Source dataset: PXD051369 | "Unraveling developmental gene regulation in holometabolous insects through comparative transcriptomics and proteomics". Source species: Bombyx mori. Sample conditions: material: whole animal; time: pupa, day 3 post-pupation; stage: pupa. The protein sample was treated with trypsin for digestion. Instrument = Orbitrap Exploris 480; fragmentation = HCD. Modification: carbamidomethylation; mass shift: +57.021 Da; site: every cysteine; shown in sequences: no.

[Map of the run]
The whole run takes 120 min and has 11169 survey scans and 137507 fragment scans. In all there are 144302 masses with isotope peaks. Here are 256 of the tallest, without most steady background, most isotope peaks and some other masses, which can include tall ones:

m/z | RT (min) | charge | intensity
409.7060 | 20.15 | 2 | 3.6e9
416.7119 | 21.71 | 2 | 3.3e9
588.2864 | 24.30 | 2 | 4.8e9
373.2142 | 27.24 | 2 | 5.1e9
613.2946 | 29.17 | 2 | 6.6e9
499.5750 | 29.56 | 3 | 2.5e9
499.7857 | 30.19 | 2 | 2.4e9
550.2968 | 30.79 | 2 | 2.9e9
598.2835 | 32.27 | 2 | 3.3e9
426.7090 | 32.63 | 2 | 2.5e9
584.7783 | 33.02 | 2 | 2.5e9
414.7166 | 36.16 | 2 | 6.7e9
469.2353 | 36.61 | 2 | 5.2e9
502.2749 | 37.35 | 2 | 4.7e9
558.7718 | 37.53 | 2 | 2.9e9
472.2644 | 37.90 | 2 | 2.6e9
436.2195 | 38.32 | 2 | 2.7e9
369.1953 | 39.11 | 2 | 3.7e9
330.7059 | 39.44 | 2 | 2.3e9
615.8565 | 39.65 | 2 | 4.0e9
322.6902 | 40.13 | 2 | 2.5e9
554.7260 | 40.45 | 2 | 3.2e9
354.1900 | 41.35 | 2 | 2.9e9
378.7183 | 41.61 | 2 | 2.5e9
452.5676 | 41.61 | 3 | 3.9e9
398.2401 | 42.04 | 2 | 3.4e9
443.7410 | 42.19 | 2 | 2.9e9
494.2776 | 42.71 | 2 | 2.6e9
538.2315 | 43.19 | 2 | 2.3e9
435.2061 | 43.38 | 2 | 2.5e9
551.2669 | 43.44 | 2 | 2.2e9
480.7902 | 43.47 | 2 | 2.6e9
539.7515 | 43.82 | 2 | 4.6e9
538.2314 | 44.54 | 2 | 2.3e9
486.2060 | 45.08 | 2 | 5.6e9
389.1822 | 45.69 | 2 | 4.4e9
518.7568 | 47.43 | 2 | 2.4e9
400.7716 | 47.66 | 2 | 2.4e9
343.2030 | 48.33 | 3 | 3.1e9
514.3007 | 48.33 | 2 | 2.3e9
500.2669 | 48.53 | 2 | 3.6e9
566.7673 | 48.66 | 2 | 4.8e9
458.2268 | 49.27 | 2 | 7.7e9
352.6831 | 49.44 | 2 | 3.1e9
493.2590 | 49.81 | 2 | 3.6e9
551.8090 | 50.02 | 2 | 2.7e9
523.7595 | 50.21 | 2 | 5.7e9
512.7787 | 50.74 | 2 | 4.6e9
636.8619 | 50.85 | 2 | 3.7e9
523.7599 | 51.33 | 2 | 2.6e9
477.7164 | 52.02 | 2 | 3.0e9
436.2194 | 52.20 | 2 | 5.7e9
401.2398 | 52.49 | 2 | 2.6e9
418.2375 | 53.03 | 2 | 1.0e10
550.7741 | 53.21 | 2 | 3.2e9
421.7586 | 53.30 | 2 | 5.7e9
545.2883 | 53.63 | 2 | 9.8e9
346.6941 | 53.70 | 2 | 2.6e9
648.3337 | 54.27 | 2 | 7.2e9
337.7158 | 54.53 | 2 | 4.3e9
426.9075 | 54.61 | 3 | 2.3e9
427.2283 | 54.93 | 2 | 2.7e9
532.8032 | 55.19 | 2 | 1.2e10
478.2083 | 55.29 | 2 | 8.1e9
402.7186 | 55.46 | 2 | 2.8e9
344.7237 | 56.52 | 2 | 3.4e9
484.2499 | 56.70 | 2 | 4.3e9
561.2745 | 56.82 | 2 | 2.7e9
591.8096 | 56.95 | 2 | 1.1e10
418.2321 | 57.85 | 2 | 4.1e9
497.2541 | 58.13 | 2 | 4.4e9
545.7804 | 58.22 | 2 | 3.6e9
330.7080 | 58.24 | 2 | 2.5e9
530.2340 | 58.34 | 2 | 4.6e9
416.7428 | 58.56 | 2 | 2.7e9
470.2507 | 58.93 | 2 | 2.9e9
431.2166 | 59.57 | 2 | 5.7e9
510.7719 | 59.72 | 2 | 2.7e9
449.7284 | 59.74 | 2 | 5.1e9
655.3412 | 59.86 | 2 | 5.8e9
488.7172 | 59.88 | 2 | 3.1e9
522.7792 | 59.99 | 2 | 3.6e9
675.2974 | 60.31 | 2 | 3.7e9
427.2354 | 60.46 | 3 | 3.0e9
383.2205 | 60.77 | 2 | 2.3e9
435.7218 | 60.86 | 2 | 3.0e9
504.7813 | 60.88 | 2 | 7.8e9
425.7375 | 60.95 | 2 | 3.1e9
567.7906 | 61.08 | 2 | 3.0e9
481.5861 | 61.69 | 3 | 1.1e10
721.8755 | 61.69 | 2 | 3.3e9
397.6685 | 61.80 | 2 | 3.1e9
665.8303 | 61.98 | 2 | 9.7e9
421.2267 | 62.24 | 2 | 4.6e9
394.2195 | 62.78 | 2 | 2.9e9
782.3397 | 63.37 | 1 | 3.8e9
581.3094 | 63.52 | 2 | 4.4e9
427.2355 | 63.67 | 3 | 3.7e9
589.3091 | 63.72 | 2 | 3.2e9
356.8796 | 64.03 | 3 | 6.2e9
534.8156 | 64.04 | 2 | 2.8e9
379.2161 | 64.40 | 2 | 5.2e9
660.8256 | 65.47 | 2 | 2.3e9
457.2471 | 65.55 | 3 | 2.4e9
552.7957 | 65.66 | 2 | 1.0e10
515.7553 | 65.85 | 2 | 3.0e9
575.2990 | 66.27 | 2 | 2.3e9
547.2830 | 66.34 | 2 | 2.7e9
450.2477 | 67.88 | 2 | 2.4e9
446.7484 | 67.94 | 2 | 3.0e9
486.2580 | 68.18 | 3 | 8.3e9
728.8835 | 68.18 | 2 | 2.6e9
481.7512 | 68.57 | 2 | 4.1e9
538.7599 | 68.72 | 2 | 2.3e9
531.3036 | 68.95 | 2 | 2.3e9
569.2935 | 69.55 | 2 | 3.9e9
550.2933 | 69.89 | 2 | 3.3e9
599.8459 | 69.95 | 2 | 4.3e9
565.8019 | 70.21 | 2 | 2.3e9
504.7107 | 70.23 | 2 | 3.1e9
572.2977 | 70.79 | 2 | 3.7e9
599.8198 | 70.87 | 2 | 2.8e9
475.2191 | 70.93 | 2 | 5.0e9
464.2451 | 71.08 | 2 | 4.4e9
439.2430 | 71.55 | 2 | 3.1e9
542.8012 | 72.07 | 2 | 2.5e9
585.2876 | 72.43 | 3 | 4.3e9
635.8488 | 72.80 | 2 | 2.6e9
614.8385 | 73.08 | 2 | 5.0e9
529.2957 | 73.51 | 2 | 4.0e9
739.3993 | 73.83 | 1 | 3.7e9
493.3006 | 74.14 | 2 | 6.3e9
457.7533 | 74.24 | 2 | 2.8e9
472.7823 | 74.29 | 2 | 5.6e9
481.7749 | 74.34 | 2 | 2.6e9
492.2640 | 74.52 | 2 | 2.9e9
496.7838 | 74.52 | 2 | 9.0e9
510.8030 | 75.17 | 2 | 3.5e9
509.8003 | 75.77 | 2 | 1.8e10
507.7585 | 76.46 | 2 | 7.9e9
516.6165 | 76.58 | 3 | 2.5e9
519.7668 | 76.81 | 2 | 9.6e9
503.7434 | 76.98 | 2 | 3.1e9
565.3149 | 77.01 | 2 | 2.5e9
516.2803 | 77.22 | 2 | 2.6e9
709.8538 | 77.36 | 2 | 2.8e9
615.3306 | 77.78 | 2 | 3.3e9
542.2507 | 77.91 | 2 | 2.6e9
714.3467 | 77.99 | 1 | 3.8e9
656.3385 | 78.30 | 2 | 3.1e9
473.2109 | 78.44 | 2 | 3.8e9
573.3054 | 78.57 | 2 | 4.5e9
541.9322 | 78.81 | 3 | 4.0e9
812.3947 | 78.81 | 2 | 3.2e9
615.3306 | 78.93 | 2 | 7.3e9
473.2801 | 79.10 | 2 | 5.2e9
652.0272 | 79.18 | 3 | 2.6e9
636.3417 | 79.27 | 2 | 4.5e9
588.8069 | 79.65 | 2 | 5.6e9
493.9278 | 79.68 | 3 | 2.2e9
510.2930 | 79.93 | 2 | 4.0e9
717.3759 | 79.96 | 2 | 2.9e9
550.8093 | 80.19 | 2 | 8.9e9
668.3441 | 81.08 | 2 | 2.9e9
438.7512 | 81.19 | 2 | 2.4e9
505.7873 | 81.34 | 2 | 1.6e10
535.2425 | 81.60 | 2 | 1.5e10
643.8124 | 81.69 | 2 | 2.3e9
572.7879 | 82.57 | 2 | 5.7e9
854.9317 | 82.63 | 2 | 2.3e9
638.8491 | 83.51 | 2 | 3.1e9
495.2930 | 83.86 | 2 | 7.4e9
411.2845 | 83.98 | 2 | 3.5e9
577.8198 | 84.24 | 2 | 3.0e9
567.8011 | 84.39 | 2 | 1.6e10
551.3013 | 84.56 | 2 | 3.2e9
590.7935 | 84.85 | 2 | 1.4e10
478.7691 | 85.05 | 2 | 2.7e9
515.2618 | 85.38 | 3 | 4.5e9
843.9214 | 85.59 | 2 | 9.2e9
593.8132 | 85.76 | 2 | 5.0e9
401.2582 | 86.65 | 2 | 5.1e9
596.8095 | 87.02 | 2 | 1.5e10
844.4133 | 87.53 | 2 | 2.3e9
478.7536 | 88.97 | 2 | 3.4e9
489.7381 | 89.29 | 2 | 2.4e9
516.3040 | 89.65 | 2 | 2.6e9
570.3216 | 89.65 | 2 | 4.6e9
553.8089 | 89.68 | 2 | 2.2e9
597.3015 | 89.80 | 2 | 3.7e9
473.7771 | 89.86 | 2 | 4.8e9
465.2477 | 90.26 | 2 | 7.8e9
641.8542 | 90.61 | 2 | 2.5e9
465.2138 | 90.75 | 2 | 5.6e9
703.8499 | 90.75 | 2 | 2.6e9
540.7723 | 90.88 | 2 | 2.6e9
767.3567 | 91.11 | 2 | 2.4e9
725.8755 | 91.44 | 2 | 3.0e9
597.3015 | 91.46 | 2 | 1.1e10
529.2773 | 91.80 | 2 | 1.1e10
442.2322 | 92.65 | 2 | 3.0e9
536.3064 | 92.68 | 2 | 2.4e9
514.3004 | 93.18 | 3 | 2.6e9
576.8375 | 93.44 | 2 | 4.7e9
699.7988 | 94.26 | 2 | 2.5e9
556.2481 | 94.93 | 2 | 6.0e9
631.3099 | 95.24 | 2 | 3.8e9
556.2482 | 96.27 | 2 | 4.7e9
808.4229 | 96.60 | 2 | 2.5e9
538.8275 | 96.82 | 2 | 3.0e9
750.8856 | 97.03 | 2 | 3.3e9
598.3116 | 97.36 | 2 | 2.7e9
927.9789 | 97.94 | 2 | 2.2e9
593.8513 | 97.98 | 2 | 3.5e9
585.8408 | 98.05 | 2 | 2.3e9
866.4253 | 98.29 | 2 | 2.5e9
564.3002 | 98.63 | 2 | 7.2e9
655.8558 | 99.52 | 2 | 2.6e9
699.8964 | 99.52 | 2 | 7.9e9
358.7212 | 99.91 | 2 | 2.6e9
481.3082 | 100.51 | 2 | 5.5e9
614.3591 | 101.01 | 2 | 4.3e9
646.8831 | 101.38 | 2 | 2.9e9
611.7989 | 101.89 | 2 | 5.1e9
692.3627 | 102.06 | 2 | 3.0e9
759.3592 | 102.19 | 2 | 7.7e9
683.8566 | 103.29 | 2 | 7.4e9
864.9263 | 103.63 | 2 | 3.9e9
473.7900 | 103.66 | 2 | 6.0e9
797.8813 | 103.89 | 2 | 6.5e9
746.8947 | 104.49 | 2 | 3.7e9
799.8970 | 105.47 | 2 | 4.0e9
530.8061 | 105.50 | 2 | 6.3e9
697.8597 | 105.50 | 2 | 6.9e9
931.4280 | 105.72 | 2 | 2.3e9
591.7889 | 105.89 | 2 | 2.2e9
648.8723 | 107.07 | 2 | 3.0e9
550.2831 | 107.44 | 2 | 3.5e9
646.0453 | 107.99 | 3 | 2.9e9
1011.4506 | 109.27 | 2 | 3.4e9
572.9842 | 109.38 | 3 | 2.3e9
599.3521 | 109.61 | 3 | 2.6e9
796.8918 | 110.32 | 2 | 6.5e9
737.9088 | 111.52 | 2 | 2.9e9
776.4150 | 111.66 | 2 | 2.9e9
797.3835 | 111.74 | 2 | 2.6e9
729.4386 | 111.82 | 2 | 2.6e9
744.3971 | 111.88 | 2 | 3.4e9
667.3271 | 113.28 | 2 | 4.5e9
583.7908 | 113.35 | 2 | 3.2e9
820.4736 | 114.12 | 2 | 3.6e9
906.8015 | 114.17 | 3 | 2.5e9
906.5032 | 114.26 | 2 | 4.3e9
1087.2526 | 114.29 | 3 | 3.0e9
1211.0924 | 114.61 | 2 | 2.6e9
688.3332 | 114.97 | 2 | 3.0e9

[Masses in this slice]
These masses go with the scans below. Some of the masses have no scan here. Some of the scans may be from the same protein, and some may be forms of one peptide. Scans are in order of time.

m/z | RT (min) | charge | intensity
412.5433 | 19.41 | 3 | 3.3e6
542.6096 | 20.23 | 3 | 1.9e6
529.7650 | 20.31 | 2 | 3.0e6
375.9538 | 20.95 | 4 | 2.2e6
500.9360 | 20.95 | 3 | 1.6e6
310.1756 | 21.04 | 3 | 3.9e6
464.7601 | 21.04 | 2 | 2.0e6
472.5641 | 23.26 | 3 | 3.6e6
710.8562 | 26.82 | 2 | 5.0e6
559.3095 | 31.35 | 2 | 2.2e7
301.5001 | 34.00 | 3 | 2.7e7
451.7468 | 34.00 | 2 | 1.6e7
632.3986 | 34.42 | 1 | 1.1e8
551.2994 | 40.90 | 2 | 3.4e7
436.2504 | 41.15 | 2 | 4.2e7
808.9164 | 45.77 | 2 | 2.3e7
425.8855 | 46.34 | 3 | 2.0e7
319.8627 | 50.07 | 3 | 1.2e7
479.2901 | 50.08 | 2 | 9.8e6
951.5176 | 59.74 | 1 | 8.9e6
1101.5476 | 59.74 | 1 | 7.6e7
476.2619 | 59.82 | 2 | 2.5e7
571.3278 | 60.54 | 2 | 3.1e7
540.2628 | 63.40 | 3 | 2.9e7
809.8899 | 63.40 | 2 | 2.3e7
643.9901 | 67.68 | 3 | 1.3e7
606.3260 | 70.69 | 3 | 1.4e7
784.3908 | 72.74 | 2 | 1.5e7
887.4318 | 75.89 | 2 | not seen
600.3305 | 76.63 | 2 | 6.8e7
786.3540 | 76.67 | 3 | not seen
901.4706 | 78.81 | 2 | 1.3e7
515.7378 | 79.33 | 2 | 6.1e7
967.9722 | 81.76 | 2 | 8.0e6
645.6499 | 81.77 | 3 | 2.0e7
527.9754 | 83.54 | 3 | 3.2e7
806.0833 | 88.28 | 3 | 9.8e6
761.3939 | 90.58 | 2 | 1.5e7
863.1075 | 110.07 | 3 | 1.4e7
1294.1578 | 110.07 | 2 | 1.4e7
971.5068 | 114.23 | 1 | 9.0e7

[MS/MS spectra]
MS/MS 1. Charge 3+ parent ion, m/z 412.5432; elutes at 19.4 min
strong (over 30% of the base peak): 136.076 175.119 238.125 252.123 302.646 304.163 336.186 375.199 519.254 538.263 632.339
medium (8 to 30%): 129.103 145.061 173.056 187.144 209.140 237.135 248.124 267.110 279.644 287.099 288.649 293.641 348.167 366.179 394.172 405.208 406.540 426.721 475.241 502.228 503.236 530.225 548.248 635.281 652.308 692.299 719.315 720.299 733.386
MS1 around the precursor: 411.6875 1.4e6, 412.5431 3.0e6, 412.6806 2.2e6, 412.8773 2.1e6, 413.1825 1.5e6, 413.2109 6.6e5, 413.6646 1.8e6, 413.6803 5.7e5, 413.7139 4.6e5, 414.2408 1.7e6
Labelled peaks:
175.119 → y1 +R
304.163 → y2 +E
405.208 → y3 +T
519.254 → y4 +N
632.339 → y5 +I
733.386 → y6 +T
237.135 → b2 +HV
366.179 → b3 +E
503.236 → b4 +H
252.123 → b4++
302.646 → b5++ +T
502.228 → y4-NH3
426.721 → y7-H2O++
348.167 → b3-H2O
293.641 → b5-H2O++
209.140 → a2
475.241 → a4
406.540 → prec-H2O+++
267.110 → internal-EH
Proposed peptides:
#1 HVEHTINTER (confidence 0.99)
Protein: Nesprin-1 (A0A8R2LZD3)

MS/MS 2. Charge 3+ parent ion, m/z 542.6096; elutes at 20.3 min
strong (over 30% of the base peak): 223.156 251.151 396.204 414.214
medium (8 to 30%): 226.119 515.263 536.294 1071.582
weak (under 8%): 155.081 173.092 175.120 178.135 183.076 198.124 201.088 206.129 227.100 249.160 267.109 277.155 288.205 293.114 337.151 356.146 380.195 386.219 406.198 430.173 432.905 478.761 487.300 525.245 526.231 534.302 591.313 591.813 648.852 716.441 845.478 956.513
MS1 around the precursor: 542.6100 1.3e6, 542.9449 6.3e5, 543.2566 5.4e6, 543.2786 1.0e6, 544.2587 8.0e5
Labelled peaks:
175.120 → y1 +R
487.300 → y4 +PSK
716.441 → y6 +TK
845.478 → y7 +E
1071.582 → y9 +PE
536.294 → y9++
648.852 → y11++ +PQ
432.905 → y11+++
201.088 → b2 +EA
956.513 → y8-H2O
478.761 → y8-H2O++
591.313 → y10-H2O++
591.813 → y10-NH3++
183.076 → b2-H2O
173.092 → a2
Proposed peptides:
#1 EAEPQPEETKPSKR (confidence 0.90)
Protein: Nesprin-1 (A0A8R2LZD3)

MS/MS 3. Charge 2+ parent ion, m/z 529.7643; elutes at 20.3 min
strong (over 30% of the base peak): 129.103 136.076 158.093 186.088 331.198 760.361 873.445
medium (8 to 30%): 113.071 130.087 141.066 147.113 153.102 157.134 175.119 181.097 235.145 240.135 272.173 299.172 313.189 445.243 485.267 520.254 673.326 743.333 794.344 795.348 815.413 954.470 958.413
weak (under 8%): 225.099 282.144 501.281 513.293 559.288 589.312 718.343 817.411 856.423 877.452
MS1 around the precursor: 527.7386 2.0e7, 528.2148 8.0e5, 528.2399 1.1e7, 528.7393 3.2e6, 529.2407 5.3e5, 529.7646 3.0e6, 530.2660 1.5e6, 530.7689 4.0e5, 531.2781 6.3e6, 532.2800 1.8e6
Labelled peaks:
147.113 → y1 +K
331.198 → y3 +PS
445.243 → y4 +N
559.288 → y5 +N
673.326 → y6 +N
760.361 → y7 +S
873.445 → y8 +I
186.088 → b2 +NA
299.172 → b3 +I
129.103 → y1-H2O
130.087 → y1-NH3
313.189 → y3-H2O
743.333 → y7-NH3
856.423 → y8-NH3
282.144 → b3-NH3
158.093 → a2
Proposed peptides:
#1 NAISNNNPSK (confidence 0.99)
Protein: Nesprin-1 (A0A8R2LZD3)

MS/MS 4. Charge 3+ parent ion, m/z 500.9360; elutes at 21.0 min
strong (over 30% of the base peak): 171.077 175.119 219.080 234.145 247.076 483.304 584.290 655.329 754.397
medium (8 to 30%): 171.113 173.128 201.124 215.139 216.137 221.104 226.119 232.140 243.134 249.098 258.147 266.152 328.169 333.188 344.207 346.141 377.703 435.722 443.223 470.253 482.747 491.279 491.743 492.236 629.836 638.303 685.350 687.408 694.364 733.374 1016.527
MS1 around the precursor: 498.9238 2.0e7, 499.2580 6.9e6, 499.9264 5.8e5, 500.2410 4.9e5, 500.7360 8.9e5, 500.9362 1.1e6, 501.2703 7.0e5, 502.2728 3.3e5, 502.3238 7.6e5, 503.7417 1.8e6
Labelled peaks:
234.145 → y2 +SK
491.279 → y4 +KE
687.408 → y6 +PV
344.207 → y6++
1016.527 → y9 +AEE
629.836 → y11++ +NK
694.364 → y12++ +E
243.134 → b2 +IE
685.350 → b6
216.137 → y2-H2O
215.139 → a2
443.223 → internal-ENKA
Proposed peptides:
#1 IENKAEEPVKESK (confidence 0.99)
Protein: Nesprin-1 (A0A8R2LZD3)

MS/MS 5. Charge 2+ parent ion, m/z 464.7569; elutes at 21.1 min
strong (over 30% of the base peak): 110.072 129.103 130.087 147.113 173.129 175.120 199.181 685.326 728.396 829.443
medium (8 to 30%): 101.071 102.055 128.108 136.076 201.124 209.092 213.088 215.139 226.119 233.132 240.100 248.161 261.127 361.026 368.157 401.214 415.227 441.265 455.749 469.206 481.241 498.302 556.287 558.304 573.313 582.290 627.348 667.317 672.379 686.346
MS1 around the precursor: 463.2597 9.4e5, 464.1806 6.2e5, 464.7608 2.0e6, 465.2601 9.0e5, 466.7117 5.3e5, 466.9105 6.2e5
Labelled peaks:
147.113 → y1 +K
248.161 → y2 +T
498.302 → y4 +HI
627.348 → y5 +E
728.396 → y6 +T
829.443 → y7 +T
415.227 → y7++
201.124 → b2 +VT
129.103 → y1-H2O
130.087 → y1-NH3
173.129 → a2
368.157 → internal-TEH
469.206 → internal-TTEH
481.241 → internal-TEHI
102.055 → imm. E
110.072 → imm. H
Proposed peptides:
#1 VTTEHITK (confidence 0.90)
Protein: Nesprin-1 (A0A8R2LZD3)

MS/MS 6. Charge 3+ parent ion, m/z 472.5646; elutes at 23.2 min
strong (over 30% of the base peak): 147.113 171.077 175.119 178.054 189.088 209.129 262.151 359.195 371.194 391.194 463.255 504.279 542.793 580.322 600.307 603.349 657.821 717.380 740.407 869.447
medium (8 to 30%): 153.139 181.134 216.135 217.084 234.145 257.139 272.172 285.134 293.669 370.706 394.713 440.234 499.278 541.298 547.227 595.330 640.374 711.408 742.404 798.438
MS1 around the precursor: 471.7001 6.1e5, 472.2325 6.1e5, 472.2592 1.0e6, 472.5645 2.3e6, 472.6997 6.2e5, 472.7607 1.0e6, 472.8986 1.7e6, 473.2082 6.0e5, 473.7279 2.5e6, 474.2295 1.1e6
Labelled peaks:
175.119 → y1 +R
262.151 → y2 +S
391.194 → y3 +E
504.279 → y4 +I
603.349 → y5 +V
740.407 → y6 +H
370.706 → y6++
869.447 → y7 +E
499.278 → y8++ +K
542.793 → y9++ +S
600.307 → y10++ +D
657.821 → y11++ +D
217.084 → b2 +TD
293.669 → y5-NH3++
189.088 → a2
216.135 → internal-SK
Proposed peptides:
#1 TDDSKEHVIESR (confidence 0.99)
Protein: Nesprin-1 (A0A8R2LZD3)

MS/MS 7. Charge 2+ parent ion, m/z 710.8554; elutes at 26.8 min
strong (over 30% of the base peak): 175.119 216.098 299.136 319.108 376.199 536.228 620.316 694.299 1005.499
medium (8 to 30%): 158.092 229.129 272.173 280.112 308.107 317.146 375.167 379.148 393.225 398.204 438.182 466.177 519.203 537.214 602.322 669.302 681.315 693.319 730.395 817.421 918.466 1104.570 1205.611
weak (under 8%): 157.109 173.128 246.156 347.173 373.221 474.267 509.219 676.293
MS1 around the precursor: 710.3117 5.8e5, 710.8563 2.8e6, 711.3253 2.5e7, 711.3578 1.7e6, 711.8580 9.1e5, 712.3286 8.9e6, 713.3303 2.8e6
Labelled peaks:
175.119 → y1 +R
272.173 → y2 +P
373.221 → y3 +T
474.267 → y4 +T
602.322 → y5 +Q
730.395 → y6 +Q
817.421 → y7 +S
918.466 → y8 +T
1005.499 → y9 +S
1104.570 → y10 +V
1205.611 → y11 +T
216.098 → b2 +TN
317.146 → b3 +T
157.109 → y1-H2O
158.092 → y1-NH3
299.136 → b3-H2O
398.204 → b4-H2O
Proposed peptides:
#1 TNTVSTSQQTTPR (confidence 0.99)
Protein: Nesprin-1 (A0A8R2LZD3)

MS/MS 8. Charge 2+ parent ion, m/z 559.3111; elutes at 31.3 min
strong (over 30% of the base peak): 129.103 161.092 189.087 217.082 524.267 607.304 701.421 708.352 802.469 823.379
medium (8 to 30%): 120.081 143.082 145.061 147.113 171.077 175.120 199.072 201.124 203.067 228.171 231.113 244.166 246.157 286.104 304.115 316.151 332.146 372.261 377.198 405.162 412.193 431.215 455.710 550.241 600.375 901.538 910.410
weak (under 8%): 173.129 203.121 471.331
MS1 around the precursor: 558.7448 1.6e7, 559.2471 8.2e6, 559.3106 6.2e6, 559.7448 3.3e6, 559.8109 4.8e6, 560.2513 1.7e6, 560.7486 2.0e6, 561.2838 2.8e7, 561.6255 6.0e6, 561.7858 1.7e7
Labelled peaks:
147.113 → y1 +K
244.166 → y2 +P
372.261 → y3 +K
471.331 → y4 +V
600.375 → y5 +E
701.421 → y6 +T
802.469 → y7 +T
901.538 → y8 +V
217.082 → b2 +TD
316.151 → b3 +V
129.103 → y1-H2O
199.072 → b2-H2O
189.087 → a2
332.146 → internal-TTE
431.215 → internal-VTTE
Proposed peptides:
#1 TDVTTEVKPK (confidence 0.99)
Protein: Nesprin-1 (A0A8R2LZD3)

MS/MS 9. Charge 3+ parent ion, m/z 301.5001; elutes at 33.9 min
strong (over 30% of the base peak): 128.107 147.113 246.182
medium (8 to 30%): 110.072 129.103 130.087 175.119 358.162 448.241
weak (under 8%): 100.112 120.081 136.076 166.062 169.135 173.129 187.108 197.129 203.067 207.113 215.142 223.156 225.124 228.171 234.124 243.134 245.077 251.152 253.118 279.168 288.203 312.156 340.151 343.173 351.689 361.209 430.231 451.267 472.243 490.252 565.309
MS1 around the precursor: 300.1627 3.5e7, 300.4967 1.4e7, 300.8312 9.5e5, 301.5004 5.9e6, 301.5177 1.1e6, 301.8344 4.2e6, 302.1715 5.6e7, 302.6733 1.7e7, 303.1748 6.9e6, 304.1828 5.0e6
Labelled peaks:
175.119 → y1 +R
288.203 → y2 +I
451.267 → y3 +Y
565.309 → y4 +N
351.689 → y5++ +H
343.173 → y5-NH3++
173.129 → a2
110.072 → imm. H
136.076 → imm. Y
Proposed peptides:
#1 SLHNYIR (confidence 0.90)
#2 LLEGEDVK (confidence 0.05)
Protein: Nesprin-1 (A0A8R2LZD3)

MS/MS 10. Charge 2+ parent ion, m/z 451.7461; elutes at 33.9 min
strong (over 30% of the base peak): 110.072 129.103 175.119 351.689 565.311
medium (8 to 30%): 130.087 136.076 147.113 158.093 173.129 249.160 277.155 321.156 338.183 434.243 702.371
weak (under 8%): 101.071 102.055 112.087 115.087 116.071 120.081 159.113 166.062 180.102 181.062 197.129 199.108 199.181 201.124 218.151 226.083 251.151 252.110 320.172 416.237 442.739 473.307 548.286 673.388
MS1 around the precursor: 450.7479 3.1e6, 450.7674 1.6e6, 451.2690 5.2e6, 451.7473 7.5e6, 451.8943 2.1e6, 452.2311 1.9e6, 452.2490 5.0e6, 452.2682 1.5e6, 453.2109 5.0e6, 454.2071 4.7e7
Same neutral mass as scan 9, in a different charge state and at about the same time. Shared peaks include scan 9's y1, y4 and y5++.
Labelled peaks:
175.119 → y1 +R
565.311 → y4 +NYI
702.371 → y5 +H
351.689 → y5++
201.124 → b2 +SL
338.183 → b3 +H
158.093 → y1-NH3
434.243 → y3-NH3
548.286 → y4-NH3
320.172 → b3-H2O
173.129 → a2
442.739 → prec-H2O++
249.160 → internal-YI-CO
251.151 → internal-LH
252.110 → internal-HN
277.155 → internal-YI
110.072 → imm. H
112.087 → imm. R-NH3
136.076 → imm. Y
Proposed peptides:
#1 SLHNYIR (confidence 0.65)
Protein: Nesprin-1 (A0A8R2LZD3), if the peptide is right

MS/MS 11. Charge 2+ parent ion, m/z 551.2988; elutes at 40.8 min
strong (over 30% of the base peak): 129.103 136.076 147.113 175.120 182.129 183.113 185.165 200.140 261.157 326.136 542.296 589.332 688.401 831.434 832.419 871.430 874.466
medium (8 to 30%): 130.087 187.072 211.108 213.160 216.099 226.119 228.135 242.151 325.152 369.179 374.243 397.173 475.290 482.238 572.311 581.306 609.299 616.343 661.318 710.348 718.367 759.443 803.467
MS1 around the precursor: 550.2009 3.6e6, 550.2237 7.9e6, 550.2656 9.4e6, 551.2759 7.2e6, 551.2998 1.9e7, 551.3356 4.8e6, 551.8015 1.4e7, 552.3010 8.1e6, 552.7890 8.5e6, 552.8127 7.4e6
Labelled peaks:
147.113 → y1 +K
261.157 → y2 +N
374.243 → y3 +L
475.290 → y4 +T
589.332 → y5 +N
688.401 → y6 +V
759.443 → y7 +A
874.466 → y8 +D
228.135 → b2 +QV
129.103 → y1-H2O
130.087 → y1-NH3
572.311 → y5-NH3
211.108 → b2-NH3
325.152 → b3-H2O
326.136 → b3-NH3
397.173 → b4-NH3
609.299 → b6-H2O
710.348 → b7-H2O
200.140 → a2
542.296 → prec-H2O++
187.072 → internal-DA
216.099 → internal-NT
Proposed peptides:
#1 QVDAVNTLNK (confidence 0.99)
Protein: Nesprin-1 (A0A8R2LZD3)

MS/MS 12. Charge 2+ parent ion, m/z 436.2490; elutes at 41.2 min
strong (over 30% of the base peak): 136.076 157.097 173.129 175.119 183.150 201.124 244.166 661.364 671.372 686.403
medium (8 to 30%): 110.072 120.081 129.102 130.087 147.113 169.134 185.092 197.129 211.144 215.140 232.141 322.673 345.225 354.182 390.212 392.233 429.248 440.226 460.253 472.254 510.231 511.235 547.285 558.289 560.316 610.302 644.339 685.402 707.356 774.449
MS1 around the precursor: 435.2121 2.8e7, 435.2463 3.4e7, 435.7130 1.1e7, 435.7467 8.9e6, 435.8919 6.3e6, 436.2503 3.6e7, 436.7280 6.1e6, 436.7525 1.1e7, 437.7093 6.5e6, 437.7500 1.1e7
Labelled peaks:
147.113 → y1 +K
244.166 → y2 +P
429.248 → y4 +AN
558.289 → y5 +E
671.372 → y6 +I
201.124 → b2 +SL
129.102 → y1-H2O
130.087 → y1-NH3
173.129 → a2
Proposed peptides:
#1 SLIEANPK (confidence 0.90)
Protein: Nesprin-1 (A0A8R2LZD3)

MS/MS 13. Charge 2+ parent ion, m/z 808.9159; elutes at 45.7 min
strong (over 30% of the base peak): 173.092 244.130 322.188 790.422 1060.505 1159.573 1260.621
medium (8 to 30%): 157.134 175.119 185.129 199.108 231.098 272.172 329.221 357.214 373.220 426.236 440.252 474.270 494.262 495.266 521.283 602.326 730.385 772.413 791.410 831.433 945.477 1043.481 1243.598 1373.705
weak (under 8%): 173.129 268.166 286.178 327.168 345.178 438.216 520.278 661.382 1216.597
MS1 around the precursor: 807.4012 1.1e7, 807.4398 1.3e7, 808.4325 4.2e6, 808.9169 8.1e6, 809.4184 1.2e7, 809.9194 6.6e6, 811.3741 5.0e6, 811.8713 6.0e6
Labelled peaks:
175.119 → y1 +R
272.172 → y2 +P
373.220 → y3 +T
474.270 → y4 +T
602.326 → y5 +Q
730.385 → y6 +Q
831.433 → y7 +T
945.477 → y8 +N
1060.505 → y9 +D
1159.573 → y10 +V
1260.621 → y11 +T
1373.705 → y12 +I
173.092 → b2 +TA
244.130 → b3 +A
357.214 → b4 +I
1043.481 → y9-NH3
1243.598 → y11-NH3
440.252 → b5-H2O
329.221 → a4
157.134 → internal-AI-CO
185.129 → internal-AI
199.108 → internal-TP
268.166 → internal-AIT-H2O
286.178 → internal-AIT
Proposed peptides:
#1 TAAITVDNTQQTTPR (confidence 0.99)
Protein: Nesprin-1 (A0A8R2LZD3)

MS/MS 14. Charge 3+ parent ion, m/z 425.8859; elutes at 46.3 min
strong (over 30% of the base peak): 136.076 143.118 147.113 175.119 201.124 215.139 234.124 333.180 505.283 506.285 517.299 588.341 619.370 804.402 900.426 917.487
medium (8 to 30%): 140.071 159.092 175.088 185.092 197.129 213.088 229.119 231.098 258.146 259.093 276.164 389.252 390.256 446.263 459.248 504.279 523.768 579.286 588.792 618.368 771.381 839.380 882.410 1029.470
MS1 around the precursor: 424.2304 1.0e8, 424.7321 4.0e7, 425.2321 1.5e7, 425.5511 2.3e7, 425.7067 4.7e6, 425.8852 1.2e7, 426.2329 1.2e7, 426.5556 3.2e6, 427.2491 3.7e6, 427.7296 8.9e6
Labelled peaks:
147.113 → y1 +K
804.402 → y6
917.487 → y7 +I
459.248 → y7++
523.768 → y8++ +E
229.119 → b2 +VE
258.146 → y2-H2O
579.286 → y9-H2O++
201.124 → a2
159.092 → imm. W
Proposed peptides:
#1 VEEIGREWEK at M+1 (confidence 0.85)
Protein: Nesprin-1 (A0A8R2LZD3)

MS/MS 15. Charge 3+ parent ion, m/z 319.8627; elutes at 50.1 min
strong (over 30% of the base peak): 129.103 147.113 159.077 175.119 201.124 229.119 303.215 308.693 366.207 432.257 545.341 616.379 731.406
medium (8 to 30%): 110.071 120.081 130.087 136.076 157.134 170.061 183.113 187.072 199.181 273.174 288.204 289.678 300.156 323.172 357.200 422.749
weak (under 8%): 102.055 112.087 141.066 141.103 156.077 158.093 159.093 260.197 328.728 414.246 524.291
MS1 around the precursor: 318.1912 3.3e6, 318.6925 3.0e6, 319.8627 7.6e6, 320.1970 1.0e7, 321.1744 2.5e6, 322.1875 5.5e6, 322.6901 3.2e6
Labelled peaks:
175.119 → y1 +R
303.215 → y2 +K
432.257 → y3 +E
545.341 → y4 +L
273.174 → y4++
616.379 → y5 +A
308.693 → y5++
731.406 → y6 +D
366.207 → y6++
422.749 → y7++ +L
158.093 → y1-NH3
414.246 → y3-H2O
357.200 → y6-H2O++
199.181 → a2
159.077 → internal-DA-CO
187.072 → internal-DA
201.124 → internal-LD-CO
229.119 → internal-LD
300.156 → internal-LDA
102.055 → imm. E
112.087 → imm. R-NH3
Proposed peptides:
#1 LLDALEKR (confidence 0.99)
Protein: Nesprin-1 (A0A8R2LZD3)

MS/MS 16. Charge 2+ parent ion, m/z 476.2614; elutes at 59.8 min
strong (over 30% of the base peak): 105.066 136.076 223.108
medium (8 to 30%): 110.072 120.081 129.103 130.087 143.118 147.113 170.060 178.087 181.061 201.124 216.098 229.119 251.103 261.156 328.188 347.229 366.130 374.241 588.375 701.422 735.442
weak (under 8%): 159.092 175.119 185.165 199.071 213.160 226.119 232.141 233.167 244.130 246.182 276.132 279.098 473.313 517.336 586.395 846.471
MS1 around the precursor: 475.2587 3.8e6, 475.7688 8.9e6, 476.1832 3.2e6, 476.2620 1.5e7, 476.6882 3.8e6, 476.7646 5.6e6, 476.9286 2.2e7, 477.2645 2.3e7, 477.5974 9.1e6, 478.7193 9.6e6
Labelled peaks:
147.113 → y1 +K
261.156 → y2 +N
374.241 → y3 +I
473.313 → y4 +V
586.395 → y5 +L
701.422 → y6 +D
251.103 → b2 +SY
366.130 → b3 +D
129.103 → y1-H2O
130.087 → y1-NH3
244.130 → y2-NH3
846.471 → y7-H2O
223.108 → a2
185.165 → internal-LV-CO
201.124 → internal-DL-CO
213.160 → internal-LV
229.119 → internal-DL
279.098 → internal-YD
328.188 → internal-DLV
136.076 → imm. Y
Proposed peptides:
#1 SYDLVINK (confidence 0.99)
Protein: Nesprin-1 (A0A8R2LZD3)
Another precursor seems to contribute: SQFAGLTVK [z=2] - b2 216.098, y2 246.182, y3 347.229, y5 517.336, y6 588.375, y7 735.442

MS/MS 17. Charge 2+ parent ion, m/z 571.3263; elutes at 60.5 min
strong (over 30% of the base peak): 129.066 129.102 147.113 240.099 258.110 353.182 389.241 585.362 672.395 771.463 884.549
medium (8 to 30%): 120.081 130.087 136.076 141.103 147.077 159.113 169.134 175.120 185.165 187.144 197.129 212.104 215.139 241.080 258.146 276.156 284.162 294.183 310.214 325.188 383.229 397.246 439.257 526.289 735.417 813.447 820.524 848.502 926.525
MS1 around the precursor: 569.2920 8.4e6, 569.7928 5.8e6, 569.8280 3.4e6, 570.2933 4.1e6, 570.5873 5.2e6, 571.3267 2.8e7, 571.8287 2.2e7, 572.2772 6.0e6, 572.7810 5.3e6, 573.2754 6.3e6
Labelled peaks:
147.113 → y1 +K
276.156 → y2 +E
389.241 → y3 +I
585.362 → y5 +PV
672.395 → y6 +S
771.463 → y7 +V
884.549 → y8 +I
258.110 → b2 +EQ
129.102 → y1-H2O
130.087 → y1-NH3
258.146 → y2-H2O
240.099 → b2-H2O
241.080 → b2-NH3
353.182 → b3-H2O
169.134 → internal-PV-CO
197.129 → internal-PV
284.162 → internal-VSP
310.214 → internal-PVI
383.229 → internal-VSPV
397.246 → internal-IVSP
439.257 → internal-PVIE
Proposed peptides:
#1 EQIVSPVIEK (confidence 0.99)
Protein: Nesprin-1 (A0A8R2LZD3)

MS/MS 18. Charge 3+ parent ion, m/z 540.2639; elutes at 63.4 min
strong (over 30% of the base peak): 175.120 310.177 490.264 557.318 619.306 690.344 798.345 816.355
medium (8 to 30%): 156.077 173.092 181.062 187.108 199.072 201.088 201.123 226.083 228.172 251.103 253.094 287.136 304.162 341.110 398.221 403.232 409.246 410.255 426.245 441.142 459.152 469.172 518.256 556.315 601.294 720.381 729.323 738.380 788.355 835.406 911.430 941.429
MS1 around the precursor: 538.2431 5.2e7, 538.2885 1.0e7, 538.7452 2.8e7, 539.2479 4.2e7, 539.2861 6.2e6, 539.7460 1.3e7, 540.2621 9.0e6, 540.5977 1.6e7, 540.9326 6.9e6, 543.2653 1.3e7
Labelled peaks:
175.120 → y1 +R
304.162 → y2 +E
403.232 → y3 +V
490.264 → y4 +S
619.306 → y5 +E
690.344 → y6 +A
398.221 → b3 +FLH
729.323 → b6 +DTD
816.355 → b7 +S
287.136 → y2-NH3
601.294 → y5-H2O
798.345 → b7-H2O
911.430 → b8-H2O
788.355 → a7
173.092 → internal-AE-CO
187.108 → internal-SV
201.088 → internal-AE
201.123 → internal-SL
253.094 → internal-HD
469.172 → internal-HDTD
Proposed peptides:
#1 FLHDTDSLAESVER (confidence 0.99)
Protein: Nesprin-1 (A0A8R2LZD3)

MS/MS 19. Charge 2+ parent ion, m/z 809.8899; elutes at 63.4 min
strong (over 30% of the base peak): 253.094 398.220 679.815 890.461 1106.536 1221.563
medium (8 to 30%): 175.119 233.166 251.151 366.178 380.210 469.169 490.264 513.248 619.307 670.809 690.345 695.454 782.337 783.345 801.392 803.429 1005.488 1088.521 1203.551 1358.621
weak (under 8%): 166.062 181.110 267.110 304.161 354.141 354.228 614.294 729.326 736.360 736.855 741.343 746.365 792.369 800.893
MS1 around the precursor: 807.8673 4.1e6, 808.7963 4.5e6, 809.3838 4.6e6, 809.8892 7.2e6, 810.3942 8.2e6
Same neutral mass as scan 18, at another charge and at about the same time. Shared peaks include that scan's b3, b6, y1, y2, y4, y5 and y6.
Labelled peaks:
175.119 → y1 +R
304.161 → y2 +E
490.264 → y4 +SV
619.307 → y5 +E
690.345 → y6 +A
803.429 → y7 +L
890.461 → y8 +S
1005.488 → y9 +D
1106.536 → y10 +T
1221.563 → y11 +D
1358.621 → y12 +H
679.815 → y12++
736.360 → y13++ +L
398.220 → b3 +FLH
513.248 → b4 +D
614.294 → b5 +T
729.326 → b6 +D
1088.521 → y10-H2O
1203.551 → y11-H2O
670.809 → y12-H2O++
380.210 → b3-H2O
233.166 → a2
800.893 → prec-H2O++
251.151 → internal-LH
253.094 → internal-HD
354.141 → internal-HDT
366.178 → internal-LHD
469.169 → internal-HDTD
801.392 → prec-H2O++ 13C
Proposed peptides:
#1 FLHDTDSLAESVER (confidence 0.99)
Protein: Nesprin-1 (A0A8R2LZD3)

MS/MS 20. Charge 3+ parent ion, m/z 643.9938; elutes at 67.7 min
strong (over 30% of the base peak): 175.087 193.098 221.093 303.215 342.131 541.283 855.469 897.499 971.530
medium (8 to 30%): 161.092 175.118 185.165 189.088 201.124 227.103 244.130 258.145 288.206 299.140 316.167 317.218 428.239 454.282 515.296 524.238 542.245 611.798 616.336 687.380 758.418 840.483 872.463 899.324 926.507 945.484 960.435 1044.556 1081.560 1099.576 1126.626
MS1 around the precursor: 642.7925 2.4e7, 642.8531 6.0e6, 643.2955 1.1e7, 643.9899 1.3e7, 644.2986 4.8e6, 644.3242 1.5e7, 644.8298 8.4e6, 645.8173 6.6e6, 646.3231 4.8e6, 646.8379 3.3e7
Labelled peaks:
175.118 → y1 +R
303.215 → y2 +K
515.296 → y4 +PD
687.380 → y6 +AT
758.418 → y7 +A
855.469 → y8 +P
428.239 → y8++
926.507 → y9 +A
1126.626 → y11 +SI
221.093 → b2 +GY
193.098 → a2
244.130 → internal-AAT
342.131 → internal-PED
542.245 → internal-PEDIS
Proposed peptides:
#1 GYEPEDISIAPAATPDKR (confidence 0.99)
Protein: Nesprin-1 (A0A8R2LZD3)

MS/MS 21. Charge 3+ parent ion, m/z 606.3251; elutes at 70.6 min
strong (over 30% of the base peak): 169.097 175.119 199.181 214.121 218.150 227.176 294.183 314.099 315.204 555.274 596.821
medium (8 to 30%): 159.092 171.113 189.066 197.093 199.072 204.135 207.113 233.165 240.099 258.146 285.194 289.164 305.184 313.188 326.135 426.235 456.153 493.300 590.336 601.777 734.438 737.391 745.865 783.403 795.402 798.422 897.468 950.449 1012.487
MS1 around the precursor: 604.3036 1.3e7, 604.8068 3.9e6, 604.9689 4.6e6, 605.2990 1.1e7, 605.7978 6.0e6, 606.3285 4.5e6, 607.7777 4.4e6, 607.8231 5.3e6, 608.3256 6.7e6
Labelled peaks:
783.403 → y6
745.865 → y12++
795.402 → y13++ +V
227.176 → b2 +II
258.146 → y2-NH3
199.181 → a2
Proposed peptides:
#1 IIVNDLDHLHEEIQK at M+1 (confidence 0.60)
Protein: Nesprin-1 (A0A8R2LZD3), if the peptide is right

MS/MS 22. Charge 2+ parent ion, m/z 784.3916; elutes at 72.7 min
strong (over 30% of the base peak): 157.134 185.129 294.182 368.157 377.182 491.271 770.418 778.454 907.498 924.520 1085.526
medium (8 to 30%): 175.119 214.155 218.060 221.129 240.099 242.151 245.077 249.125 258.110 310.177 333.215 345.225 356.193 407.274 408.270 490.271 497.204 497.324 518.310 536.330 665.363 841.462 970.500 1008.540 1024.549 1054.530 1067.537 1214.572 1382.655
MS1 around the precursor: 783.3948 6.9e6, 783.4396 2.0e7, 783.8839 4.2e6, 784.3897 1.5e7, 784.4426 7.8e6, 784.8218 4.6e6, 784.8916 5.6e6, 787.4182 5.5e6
Labelled peaks:
924.520 → y8
240.099 → b2 +(pyro)-QQ
368.157 → b3 +Q
497.204 → b4 +E
907.498 → y8-NH3
Proposed peptides:
#1 (pyro)-QQQEFPHSIITEK (confidence 0.90)
Protein: Nesprin-1 (A0A8R2LZD3)

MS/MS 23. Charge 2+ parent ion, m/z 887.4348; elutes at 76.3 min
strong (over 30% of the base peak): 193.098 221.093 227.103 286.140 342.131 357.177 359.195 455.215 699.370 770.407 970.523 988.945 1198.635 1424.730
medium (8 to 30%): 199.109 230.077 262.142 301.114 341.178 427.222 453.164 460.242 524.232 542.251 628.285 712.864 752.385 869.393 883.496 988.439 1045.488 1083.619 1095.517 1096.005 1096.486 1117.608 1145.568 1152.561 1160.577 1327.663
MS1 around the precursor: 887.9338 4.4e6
Against scan 20, the neutral mass is about 156.10 Da lighter. Recurring here: scan 20's b2. Shifted by that mass: scan 20's y4 to 359.195 (y3 here), y8 to 699.370 (y7 here), y9 to 770.407 (y8 here), y11 to 970.523 (y10 here).
Labelled peaks:
262.142 → y2 +DK
359.195 → y3 +P
460.242 → y4 +T
699.370 → y7 +PAA
770.407 → y8 +A
883.496 → y9 +I
970.523 → y10 +S
1083.619 → y11 +I
1198.635 → y12 +D
1424.730 → y14 +PE
712.864 → y14++
221.093 → b2 +GY
193.098 → a2
199.109 → internal-TP
227.103 → internal-EP
342.131 → internal-PED
455.215 → internal-PEDI
542.251 → internal-PEDIS
Proposed peptides:
#1 GYEPEDISIAPAATPDK (confidence 0.99)
Protein: Nesprin-1 (A0A8R2LZD3)

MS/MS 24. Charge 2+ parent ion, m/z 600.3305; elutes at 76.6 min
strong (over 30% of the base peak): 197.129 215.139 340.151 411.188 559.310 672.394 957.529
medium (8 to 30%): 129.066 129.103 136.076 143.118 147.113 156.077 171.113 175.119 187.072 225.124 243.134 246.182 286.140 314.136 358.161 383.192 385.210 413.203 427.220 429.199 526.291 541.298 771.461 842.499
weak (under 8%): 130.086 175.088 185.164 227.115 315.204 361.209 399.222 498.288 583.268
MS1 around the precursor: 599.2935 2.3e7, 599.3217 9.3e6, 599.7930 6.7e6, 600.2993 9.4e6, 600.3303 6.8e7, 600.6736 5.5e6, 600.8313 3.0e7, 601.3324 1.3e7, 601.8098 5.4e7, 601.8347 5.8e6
Labelled peaks:
147.113 → y1 +K
246.182 → y2 +V
361.209 → y3 +D
559.310 → y5 +PT
672.394 → y6 +L
771.461 → y7 +V
842.499 → y8 +A
957.529 → y9 +D
243.134 → b2 +EI
358.161 → b3 +D
429.199 → b4 +A
129.103 → y1-H2O
130.086 → y1-NH3
541.298 → y5-H2O
225.124 → b2-H2O
340.151 → b3-H2O
411.188 → b4-H2O
215.139 → a2
143.118 → internal-AV-CO
171.113 → internal-AV
187.072 → internal-DA
286.140 → internal-DAV
314.136 → internal-PTD
399.222 → internal-IDAV
413.203 → internal-PTDV
427.220 → internal-LPTD
Proposed peptides:
#1 EIDAVLPTDVK (confidence 0.99)
Protein: Nesprin-1 (A0A8R2LZD3)

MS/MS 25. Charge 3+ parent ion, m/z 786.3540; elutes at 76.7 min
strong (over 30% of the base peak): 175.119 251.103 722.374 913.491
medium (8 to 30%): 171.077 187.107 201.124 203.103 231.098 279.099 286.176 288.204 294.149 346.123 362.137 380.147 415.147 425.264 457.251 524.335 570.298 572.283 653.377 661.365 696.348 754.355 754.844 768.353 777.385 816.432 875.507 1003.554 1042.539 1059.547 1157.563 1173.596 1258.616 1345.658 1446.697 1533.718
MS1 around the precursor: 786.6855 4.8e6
Labelled peaks:
175.119 → y1 +R
288.204 → y2 +L
425.264 → y3 +H
524.335 → y4 +V
653.377 → y5 +E
816.432 → y6 +Y
913.491 → y7 +P
457.251 → y7++
1042.539 → y8 +E
1157.563 → y9 +D
1258.616 → y10 +T
1345.658 → y11 +S
1446.697 → y12 +T
1533.718 → y13 +S
279.099 → b2 +DY
380.147 → b3 +T
362.137 → b3-H2O
251.103 → a2
201.124 → internal-SI
203.103 → internal-TE-CO
231.098 → internal-TE
Proposed peptides:
#1 DYTEDSISTSTDEPYEVHLR (confidence 0.99)
Protein: Nesprin-1 (A0A8R2LZD3)

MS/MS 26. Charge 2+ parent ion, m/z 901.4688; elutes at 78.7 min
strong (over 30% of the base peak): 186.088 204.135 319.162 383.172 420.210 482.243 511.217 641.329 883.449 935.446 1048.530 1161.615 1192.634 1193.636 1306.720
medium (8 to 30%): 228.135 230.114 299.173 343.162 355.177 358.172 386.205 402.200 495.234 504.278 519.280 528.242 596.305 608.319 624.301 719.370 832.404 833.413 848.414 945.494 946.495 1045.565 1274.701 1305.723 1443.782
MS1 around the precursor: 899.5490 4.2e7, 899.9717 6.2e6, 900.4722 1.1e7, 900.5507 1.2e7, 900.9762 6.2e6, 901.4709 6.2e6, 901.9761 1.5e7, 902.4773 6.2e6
Labelled peaks:
504.278 → y4
719.370 → y6 +NT
848.414 → y7 +E
935.446 → y8 +S
1048.530 → y9 +L
1161.615 → y10 +I
1274.701 → y11 +I
186.088 → b2 +AN
299.173 → b3 +L
528.242 → b5 +DN
641.329 → b6 +I
386.205 → y3-NH3
511.217 → b5-NH3
624.301 → b6-NH3
343.162 → internal-NLD
Proposed peptides:
#1 ANLDNIILSENTTQQK (confidence 0.99)
Protein: Nesprin-1 (A0A8R2LZD3)
Another precursor seems to contribute: TQQHIFVLGQGGFGGPR [z=2] - b2 230.114, b3 358.172, b4 495.234, b5 608.319, y9 832.404, y10 945.494

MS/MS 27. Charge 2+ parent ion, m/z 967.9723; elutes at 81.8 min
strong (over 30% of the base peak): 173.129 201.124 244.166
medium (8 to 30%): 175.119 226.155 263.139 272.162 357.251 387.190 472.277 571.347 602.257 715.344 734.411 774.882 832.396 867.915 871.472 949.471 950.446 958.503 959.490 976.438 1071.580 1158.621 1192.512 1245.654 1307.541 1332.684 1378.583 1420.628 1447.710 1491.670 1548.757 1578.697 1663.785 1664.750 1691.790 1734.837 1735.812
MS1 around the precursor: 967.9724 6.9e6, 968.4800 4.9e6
Labelled peaks:
244.166 → y2 +PK
357.251 → y3 +L
472.277 → y4 +D
571.347 → y5 +V
734.411 → y6 +Y
871.472 → y7 +H
958.503 → y8 +S
1071.580 → y9 +L
1158.621 → y10 +S
1245.654 → y11 +S
1332.684 → y12 +S
1447.710 → y13 +D
1548.757 → y14 +T
774.882 → y14++
1663.785 → y15 +D
832.396 → y15++
1734.837 → y16 +A
867.915 → y16++
201.124 → b2 +SI
272.162 → b3 +A
387.190 → b4 +D
1578.697 → b15
1691.790 → b16 +L
226.155 → y2-H2O
173.129 → a2
263.139 → internal-YV
Proposed peptides:
#1 SIADTDSSSLSHYVDLPK (confidence 0.99)
Protein: Nesprin-1 (A0A8R2LZD3)

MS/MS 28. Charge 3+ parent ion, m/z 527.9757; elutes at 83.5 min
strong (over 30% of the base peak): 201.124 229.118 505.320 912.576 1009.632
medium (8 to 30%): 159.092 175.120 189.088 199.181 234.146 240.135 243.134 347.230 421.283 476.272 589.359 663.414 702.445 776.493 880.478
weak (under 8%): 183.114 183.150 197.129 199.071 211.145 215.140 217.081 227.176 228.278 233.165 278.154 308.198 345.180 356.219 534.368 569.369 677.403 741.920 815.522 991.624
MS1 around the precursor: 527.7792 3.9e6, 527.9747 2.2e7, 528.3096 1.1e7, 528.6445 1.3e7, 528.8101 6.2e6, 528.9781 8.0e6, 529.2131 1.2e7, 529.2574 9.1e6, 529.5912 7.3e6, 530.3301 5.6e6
Labelled peaks:
234.146 → y2 +SK
347.230 → y3 +L
476.272 → y4 +E
589.359 → y5 +L
702.445 → y6 +I
815.522 → y7 +L
912.576 → y8 +P
1009.632 → y9 +P
505.320 → y9++
569.369 → y10++ +K
677.403 → y12++ +SE
741.920 → y13++ +E
229.118 → b2 +VE
880.478 → b8
991.624 → y9-H2O
201.124 → a2
183.150 → internal-PL-CO
189.088 → internal-ES-CO
199.071 → internal-ES-H2O
199.181 → internal-LI-CO
211.145 → internal-PL
215.140 → internal-LE-CO
217.081 → internal-ES
227.176 → internal-LI
243.134 → internal-LE
308.198 → internal-PPL
345.180 → internal-SEK
356.219 → internal-ILE
421.283 → internal-PPLI
534.368 → internal-PPLIL
Proposed peptides:
#1 VESEKPPLILELSK (confidence 0.99)
Protein: Nesprin-1 (A0A8R2LZD3)

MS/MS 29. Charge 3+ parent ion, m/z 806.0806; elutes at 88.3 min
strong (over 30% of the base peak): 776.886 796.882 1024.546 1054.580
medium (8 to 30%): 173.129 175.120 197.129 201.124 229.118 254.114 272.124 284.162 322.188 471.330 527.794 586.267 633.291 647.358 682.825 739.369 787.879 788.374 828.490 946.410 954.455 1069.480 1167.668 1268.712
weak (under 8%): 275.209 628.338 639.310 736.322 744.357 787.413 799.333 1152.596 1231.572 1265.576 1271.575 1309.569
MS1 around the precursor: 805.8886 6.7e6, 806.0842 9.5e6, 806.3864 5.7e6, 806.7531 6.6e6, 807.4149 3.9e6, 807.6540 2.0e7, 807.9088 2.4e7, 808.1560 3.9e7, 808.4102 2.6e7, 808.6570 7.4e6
Labelled peaks:
275.209 → y2 +KK
471.330 → y4 +PV
828.490 → y7 +DIE
1054.580 → y9 +PE
527.794 → y9++
1167.668 → y10 +L
1268.712 → y11 +T
201.124 → b2 +LS
284.162 → b3-H2O
1231.572 → b12-H2O
173.129 → a2
Proposed peptides:
#1 LSTTDVEDSSITLPEDIEPVKK (confidence 0.90)
Protein: Nesprin-1 (A0A8R2LZD3)

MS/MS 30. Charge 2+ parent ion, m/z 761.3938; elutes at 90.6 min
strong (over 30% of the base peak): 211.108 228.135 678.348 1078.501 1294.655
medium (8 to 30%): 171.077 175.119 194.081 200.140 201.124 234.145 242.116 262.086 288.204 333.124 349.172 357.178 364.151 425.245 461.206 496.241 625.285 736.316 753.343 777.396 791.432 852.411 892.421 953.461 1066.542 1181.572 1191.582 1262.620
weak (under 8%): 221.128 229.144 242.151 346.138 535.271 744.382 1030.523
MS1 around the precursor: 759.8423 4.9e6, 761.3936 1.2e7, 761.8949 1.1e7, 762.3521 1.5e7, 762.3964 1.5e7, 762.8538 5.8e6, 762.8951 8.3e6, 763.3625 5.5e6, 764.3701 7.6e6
Labelled peaks:
234.145 → y2 +SK
349.172 → y3 +D
496.241 → y4 +F
625.285 → y5 +E
753.343 → y6 +Q
852.411 → y7 +V
953.461 → y8 +T
1066.542 → y9 +L
1181.572 → y10 +D
1294.655 → y11 +L
228.135 → b2 +VQ
736.316 → y6-NH3
211.108 → b2-NH3
200.140 → a2
201.124 → internal-TV
242.151 → internal-QL
357.178 → internal-QLD
Proposed peptides:
#1 VQLDLTVQEFDSK (confidence 0.99)
Protein: Nesprin-1 (A0A8R2LZD3)
Another precursor seems to contribute: TCAIWDIETMQR [z=2] - y1 175.119, b2 262.086, b3 333.124, y6 777.396, y7 892.421, y8 1078.501, y9 1191.582, y10 1262.620

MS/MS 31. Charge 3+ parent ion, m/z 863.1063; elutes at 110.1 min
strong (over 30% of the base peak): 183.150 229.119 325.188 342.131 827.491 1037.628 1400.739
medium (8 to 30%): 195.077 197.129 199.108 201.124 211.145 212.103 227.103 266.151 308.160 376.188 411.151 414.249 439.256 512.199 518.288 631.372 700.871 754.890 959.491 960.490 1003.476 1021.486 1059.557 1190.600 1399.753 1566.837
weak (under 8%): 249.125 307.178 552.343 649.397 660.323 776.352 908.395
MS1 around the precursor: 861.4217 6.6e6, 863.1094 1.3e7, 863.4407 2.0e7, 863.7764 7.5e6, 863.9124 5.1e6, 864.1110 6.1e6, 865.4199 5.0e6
Labelled peaks:
518.288 → y4
631.372 → y5 +L
827.491 → y7 +PV
414.249 → y7++
1037.628 → y9 +PL
1566.837 → y14
229.119 → b2 +VE
376.188 → b3 +F
908.395 → b8
1021.486 → b9 +L
776.352 → b7-H2O
1003.476 → b9-H2O
201.124 → a2
325.188 → internal-NLP
342.131 → internal-PED
439.256 → internal-PVLE
552.343 → internal-PVLEL
649.397 → internal-PLPVLE
Proposed peptides:
#1 VEFTETSNLPEDSTPLPVLELEK (confidence 0.90)
Protein: Nesprin-1 (A0A8R2LZD3)

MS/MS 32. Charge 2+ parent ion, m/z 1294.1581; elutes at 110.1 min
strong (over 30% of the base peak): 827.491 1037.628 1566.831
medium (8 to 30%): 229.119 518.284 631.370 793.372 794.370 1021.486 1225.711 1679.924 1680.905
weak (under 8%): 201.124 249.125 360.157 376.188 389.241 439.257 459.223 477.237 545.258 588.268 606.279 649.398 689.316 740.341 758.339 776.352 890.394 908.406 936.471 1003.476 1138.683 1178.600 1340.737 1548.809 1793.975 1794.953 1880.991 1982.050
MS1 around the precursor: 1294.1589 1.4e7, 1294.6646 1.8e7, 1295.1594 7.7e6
The same neutral mass as scan 31, at another charge and at about the same time. Shared peaks include that scan's b3, b8, b9, y4, y5, y7, y9 and y14.
Labelled peaks:
389.241 → y3 +LEK
518.284 → y4 +E
631.370 → y5 +L
827.491 → y7 +PV
1037.628 → y9 +PL
1138.683 → y10 +T
1225.711 → y11 +S
1340.737 → y12 +D
1566.831 → y14 +PE
1679.924 → y15 +L
1793.975 → y16 +N
1880.991 → y17 +S
1982.050 → y18 +T
229.119 → b2 +VE
376.188 → b3 +F
477.237 → b4 +T
606.279 → b5 +E
908.406 → b8 +TSN
1021.486 → b9 +L
1548.809 → y14-H2O
459.223 → b4-H2O
588.268 → b5-H2O
689.316 → b6-H2O
776.352 → b7-H2O
890.394 → b8-H2O
1003.476 → b9-H2O
201.124 → a2
249.125 → internal-FT
439.257 → internal-PVLE
649.398 → internal-PLPVLE
Proposed peptides:
#1 VEFTETSNLPEDSTPLPVLELEK (confidence 0.99)
Protein: Nesprin-1 (A0A8R2LZD3)

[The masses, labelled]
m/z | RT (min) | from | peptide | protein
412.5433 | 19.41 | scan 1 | HVEHTINTER | Nesprin-1 (A0A8R2LZD3)
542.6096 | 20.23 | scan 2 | EAEPQPEETKPSKR | Nesprin-1 (A0A8R2LZD3)
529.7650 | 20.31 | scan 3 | NAISNNNPSK | Nesprin-1 (A0A8R2LZD3)
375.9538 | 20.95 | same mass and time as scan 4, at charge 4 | IENKAEEPVKESK | Nesprin-1 (A0A8R2LZD3)
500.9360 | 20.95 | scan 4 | IENKAEEPVKESK | Nesprin-1 (A0A8R2LZD3)
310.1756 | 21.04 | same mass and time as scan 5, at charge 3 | VTTEHITK | Nesprin-1 (A0A8R2LZD3)
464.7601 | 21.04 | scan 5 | VTTEHITK | Nesprin-1 (A0A8R2LZD3)
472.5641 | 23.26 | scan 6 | TDDSKEHVIESR | Nesprin-1 (A0A8R2LZD3)
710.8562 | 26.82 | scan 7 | TNTVSTSQQTTPR | Nesprin-1 (A0A8R2LZD3)
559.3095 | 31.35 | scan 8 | TDVTTEVKPK | Nesprin-1 (A0A8R2LZD3)
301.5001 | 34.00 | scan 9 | SLHNYIR | Nesprin-1 (A0A8R2LZD3)
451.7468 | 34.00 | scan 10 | SLHNYIR (uncertain) | Nesprin-1 (A0A8R2LZD3), if the peptide is right
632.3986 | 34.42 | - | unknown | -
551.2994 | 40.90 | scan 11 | QVDAVNTLNK | Nesprin-1 (A0A8R2LZD3)
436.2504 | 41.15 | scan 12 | SLIEANPK | Nesprin-1 (A0A8R2LZD3)
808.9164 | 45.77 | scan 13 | TAAITVDNTQQTTPR | Nesprin-1 (A0A8R2LZD3)
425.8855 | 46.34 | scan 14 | VEEIGREWEK at M+1 | Nesprin-1 (A0A8R2LZD3)
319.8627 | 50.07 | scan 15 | LLDALEKR | Nesprin-1 (A0A8R2LZD3)
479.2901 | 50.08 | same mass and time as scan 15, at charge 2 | LLDALEKR | Nesprin-1 (A0A8R2LZD3)
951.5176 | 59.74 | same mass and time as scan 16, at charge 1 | SYDLVINK | Nesprin-1 (A0A8R2LZD3)
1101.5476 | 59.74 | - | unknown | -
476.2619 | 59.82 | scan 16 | SYDLVINK | Nesprin-1 (A0A8R2LZD3)
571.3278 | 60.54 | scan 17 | EQIVSPVIEK | Nesprin-1 (A0A8R2LZD3)
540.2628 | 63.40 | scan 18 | FLHDTDSLAESVER | Nesprin-1 (A0A8R2LZD3)
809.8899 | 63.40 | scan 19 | FLHDTDSLAESVER | Nesprin-1 (A0A8R2LZD3)
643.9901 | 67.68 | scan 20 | GYEPEDISIAPAATPDKR | Nesprin-1 (A0A8R2LZD3)
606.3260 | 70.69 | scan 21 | IIVNDLDHLHEEIQK at M+1 (uncertain) | Nesprin-1 (A0A8R2LZD3), if the peptide is right
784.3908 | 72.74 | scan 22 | (pyro)-QQQEFPHSIITEK | Nesprin-1 (A0A8R2LZD3)
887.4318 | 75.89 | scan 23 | GYEPEDISIAPAATPDK | Nesprin-1 (A0A8R2LZD3)
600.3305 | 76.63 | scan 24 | EIDAVLPTDVK | Nesprin-1 (A0A8R2LZD3)
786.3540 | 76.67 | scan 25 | DYTEDSISTSTDEPYEVHLR | Nesprin-1 (A0A8R2LZD3)
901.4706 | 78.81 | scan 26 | ANLDNIILSENTTQQK | Nesprin-1 (A0A8R2LZD3)
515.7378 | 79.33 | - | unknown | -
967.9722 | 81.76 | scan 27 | SIADTDSSSLSHYVDLPK | Nesprin-1 (A0A8R2LZD3)
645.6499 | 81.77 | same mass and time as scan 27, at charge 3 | SIADTDSSSLSHYVDLPK | Nesprin-1 (A0A8R2LZD3)
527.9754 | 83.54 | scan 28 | VESEKPPLILELSK | Nesprin-1 (A0A8R2LZD3)
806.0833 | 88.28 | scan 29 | LSTTDVEDSSITLPEDIEPVKK | Nesprin-1 (A0A8R2LZD3)
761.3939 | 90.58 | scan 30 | VQLDLTVQEFDSK | Nesprin-1 (A0A8R2LZD3)
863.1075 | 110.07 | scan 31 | VEFTETSNLPEDSTPLPVLELEK | Nesprin-1 (A0A8R2LZD3)
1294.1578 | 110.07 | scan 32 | VEFTETSNLPEDSTPLPVLELEK | Nesprin-1 (A0A8R2LZD3)
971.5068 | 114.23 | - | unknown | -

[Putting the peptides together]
- Scans 1, 2, 3, 4, 5, 6, 7, 8, 9, 11, 12, 13, 14, 15, 16, 17, 18, 19, 20, 22, 23, 24, 25, 26, 27, 28, 29, 30, 31 and 32: 28 peptides of Nesprin-1 (A0A8R2LZD3). These scans cover residues 13832-13854, 13862-13890, 13894-13906, 13937-13954, 13994-14011, 14031-14052, 14268-14279, 14363-14376, 14391-14417, 14444-14501, 14519-14531, 14632-14639, 14667-14674, 14681-14690, 14732-14738, 14763-14772, 14778-14801, 14804-14819, 14846-14853 and 14869-14878 of its 16957 residues. Scans 10 and 21 may belong here too.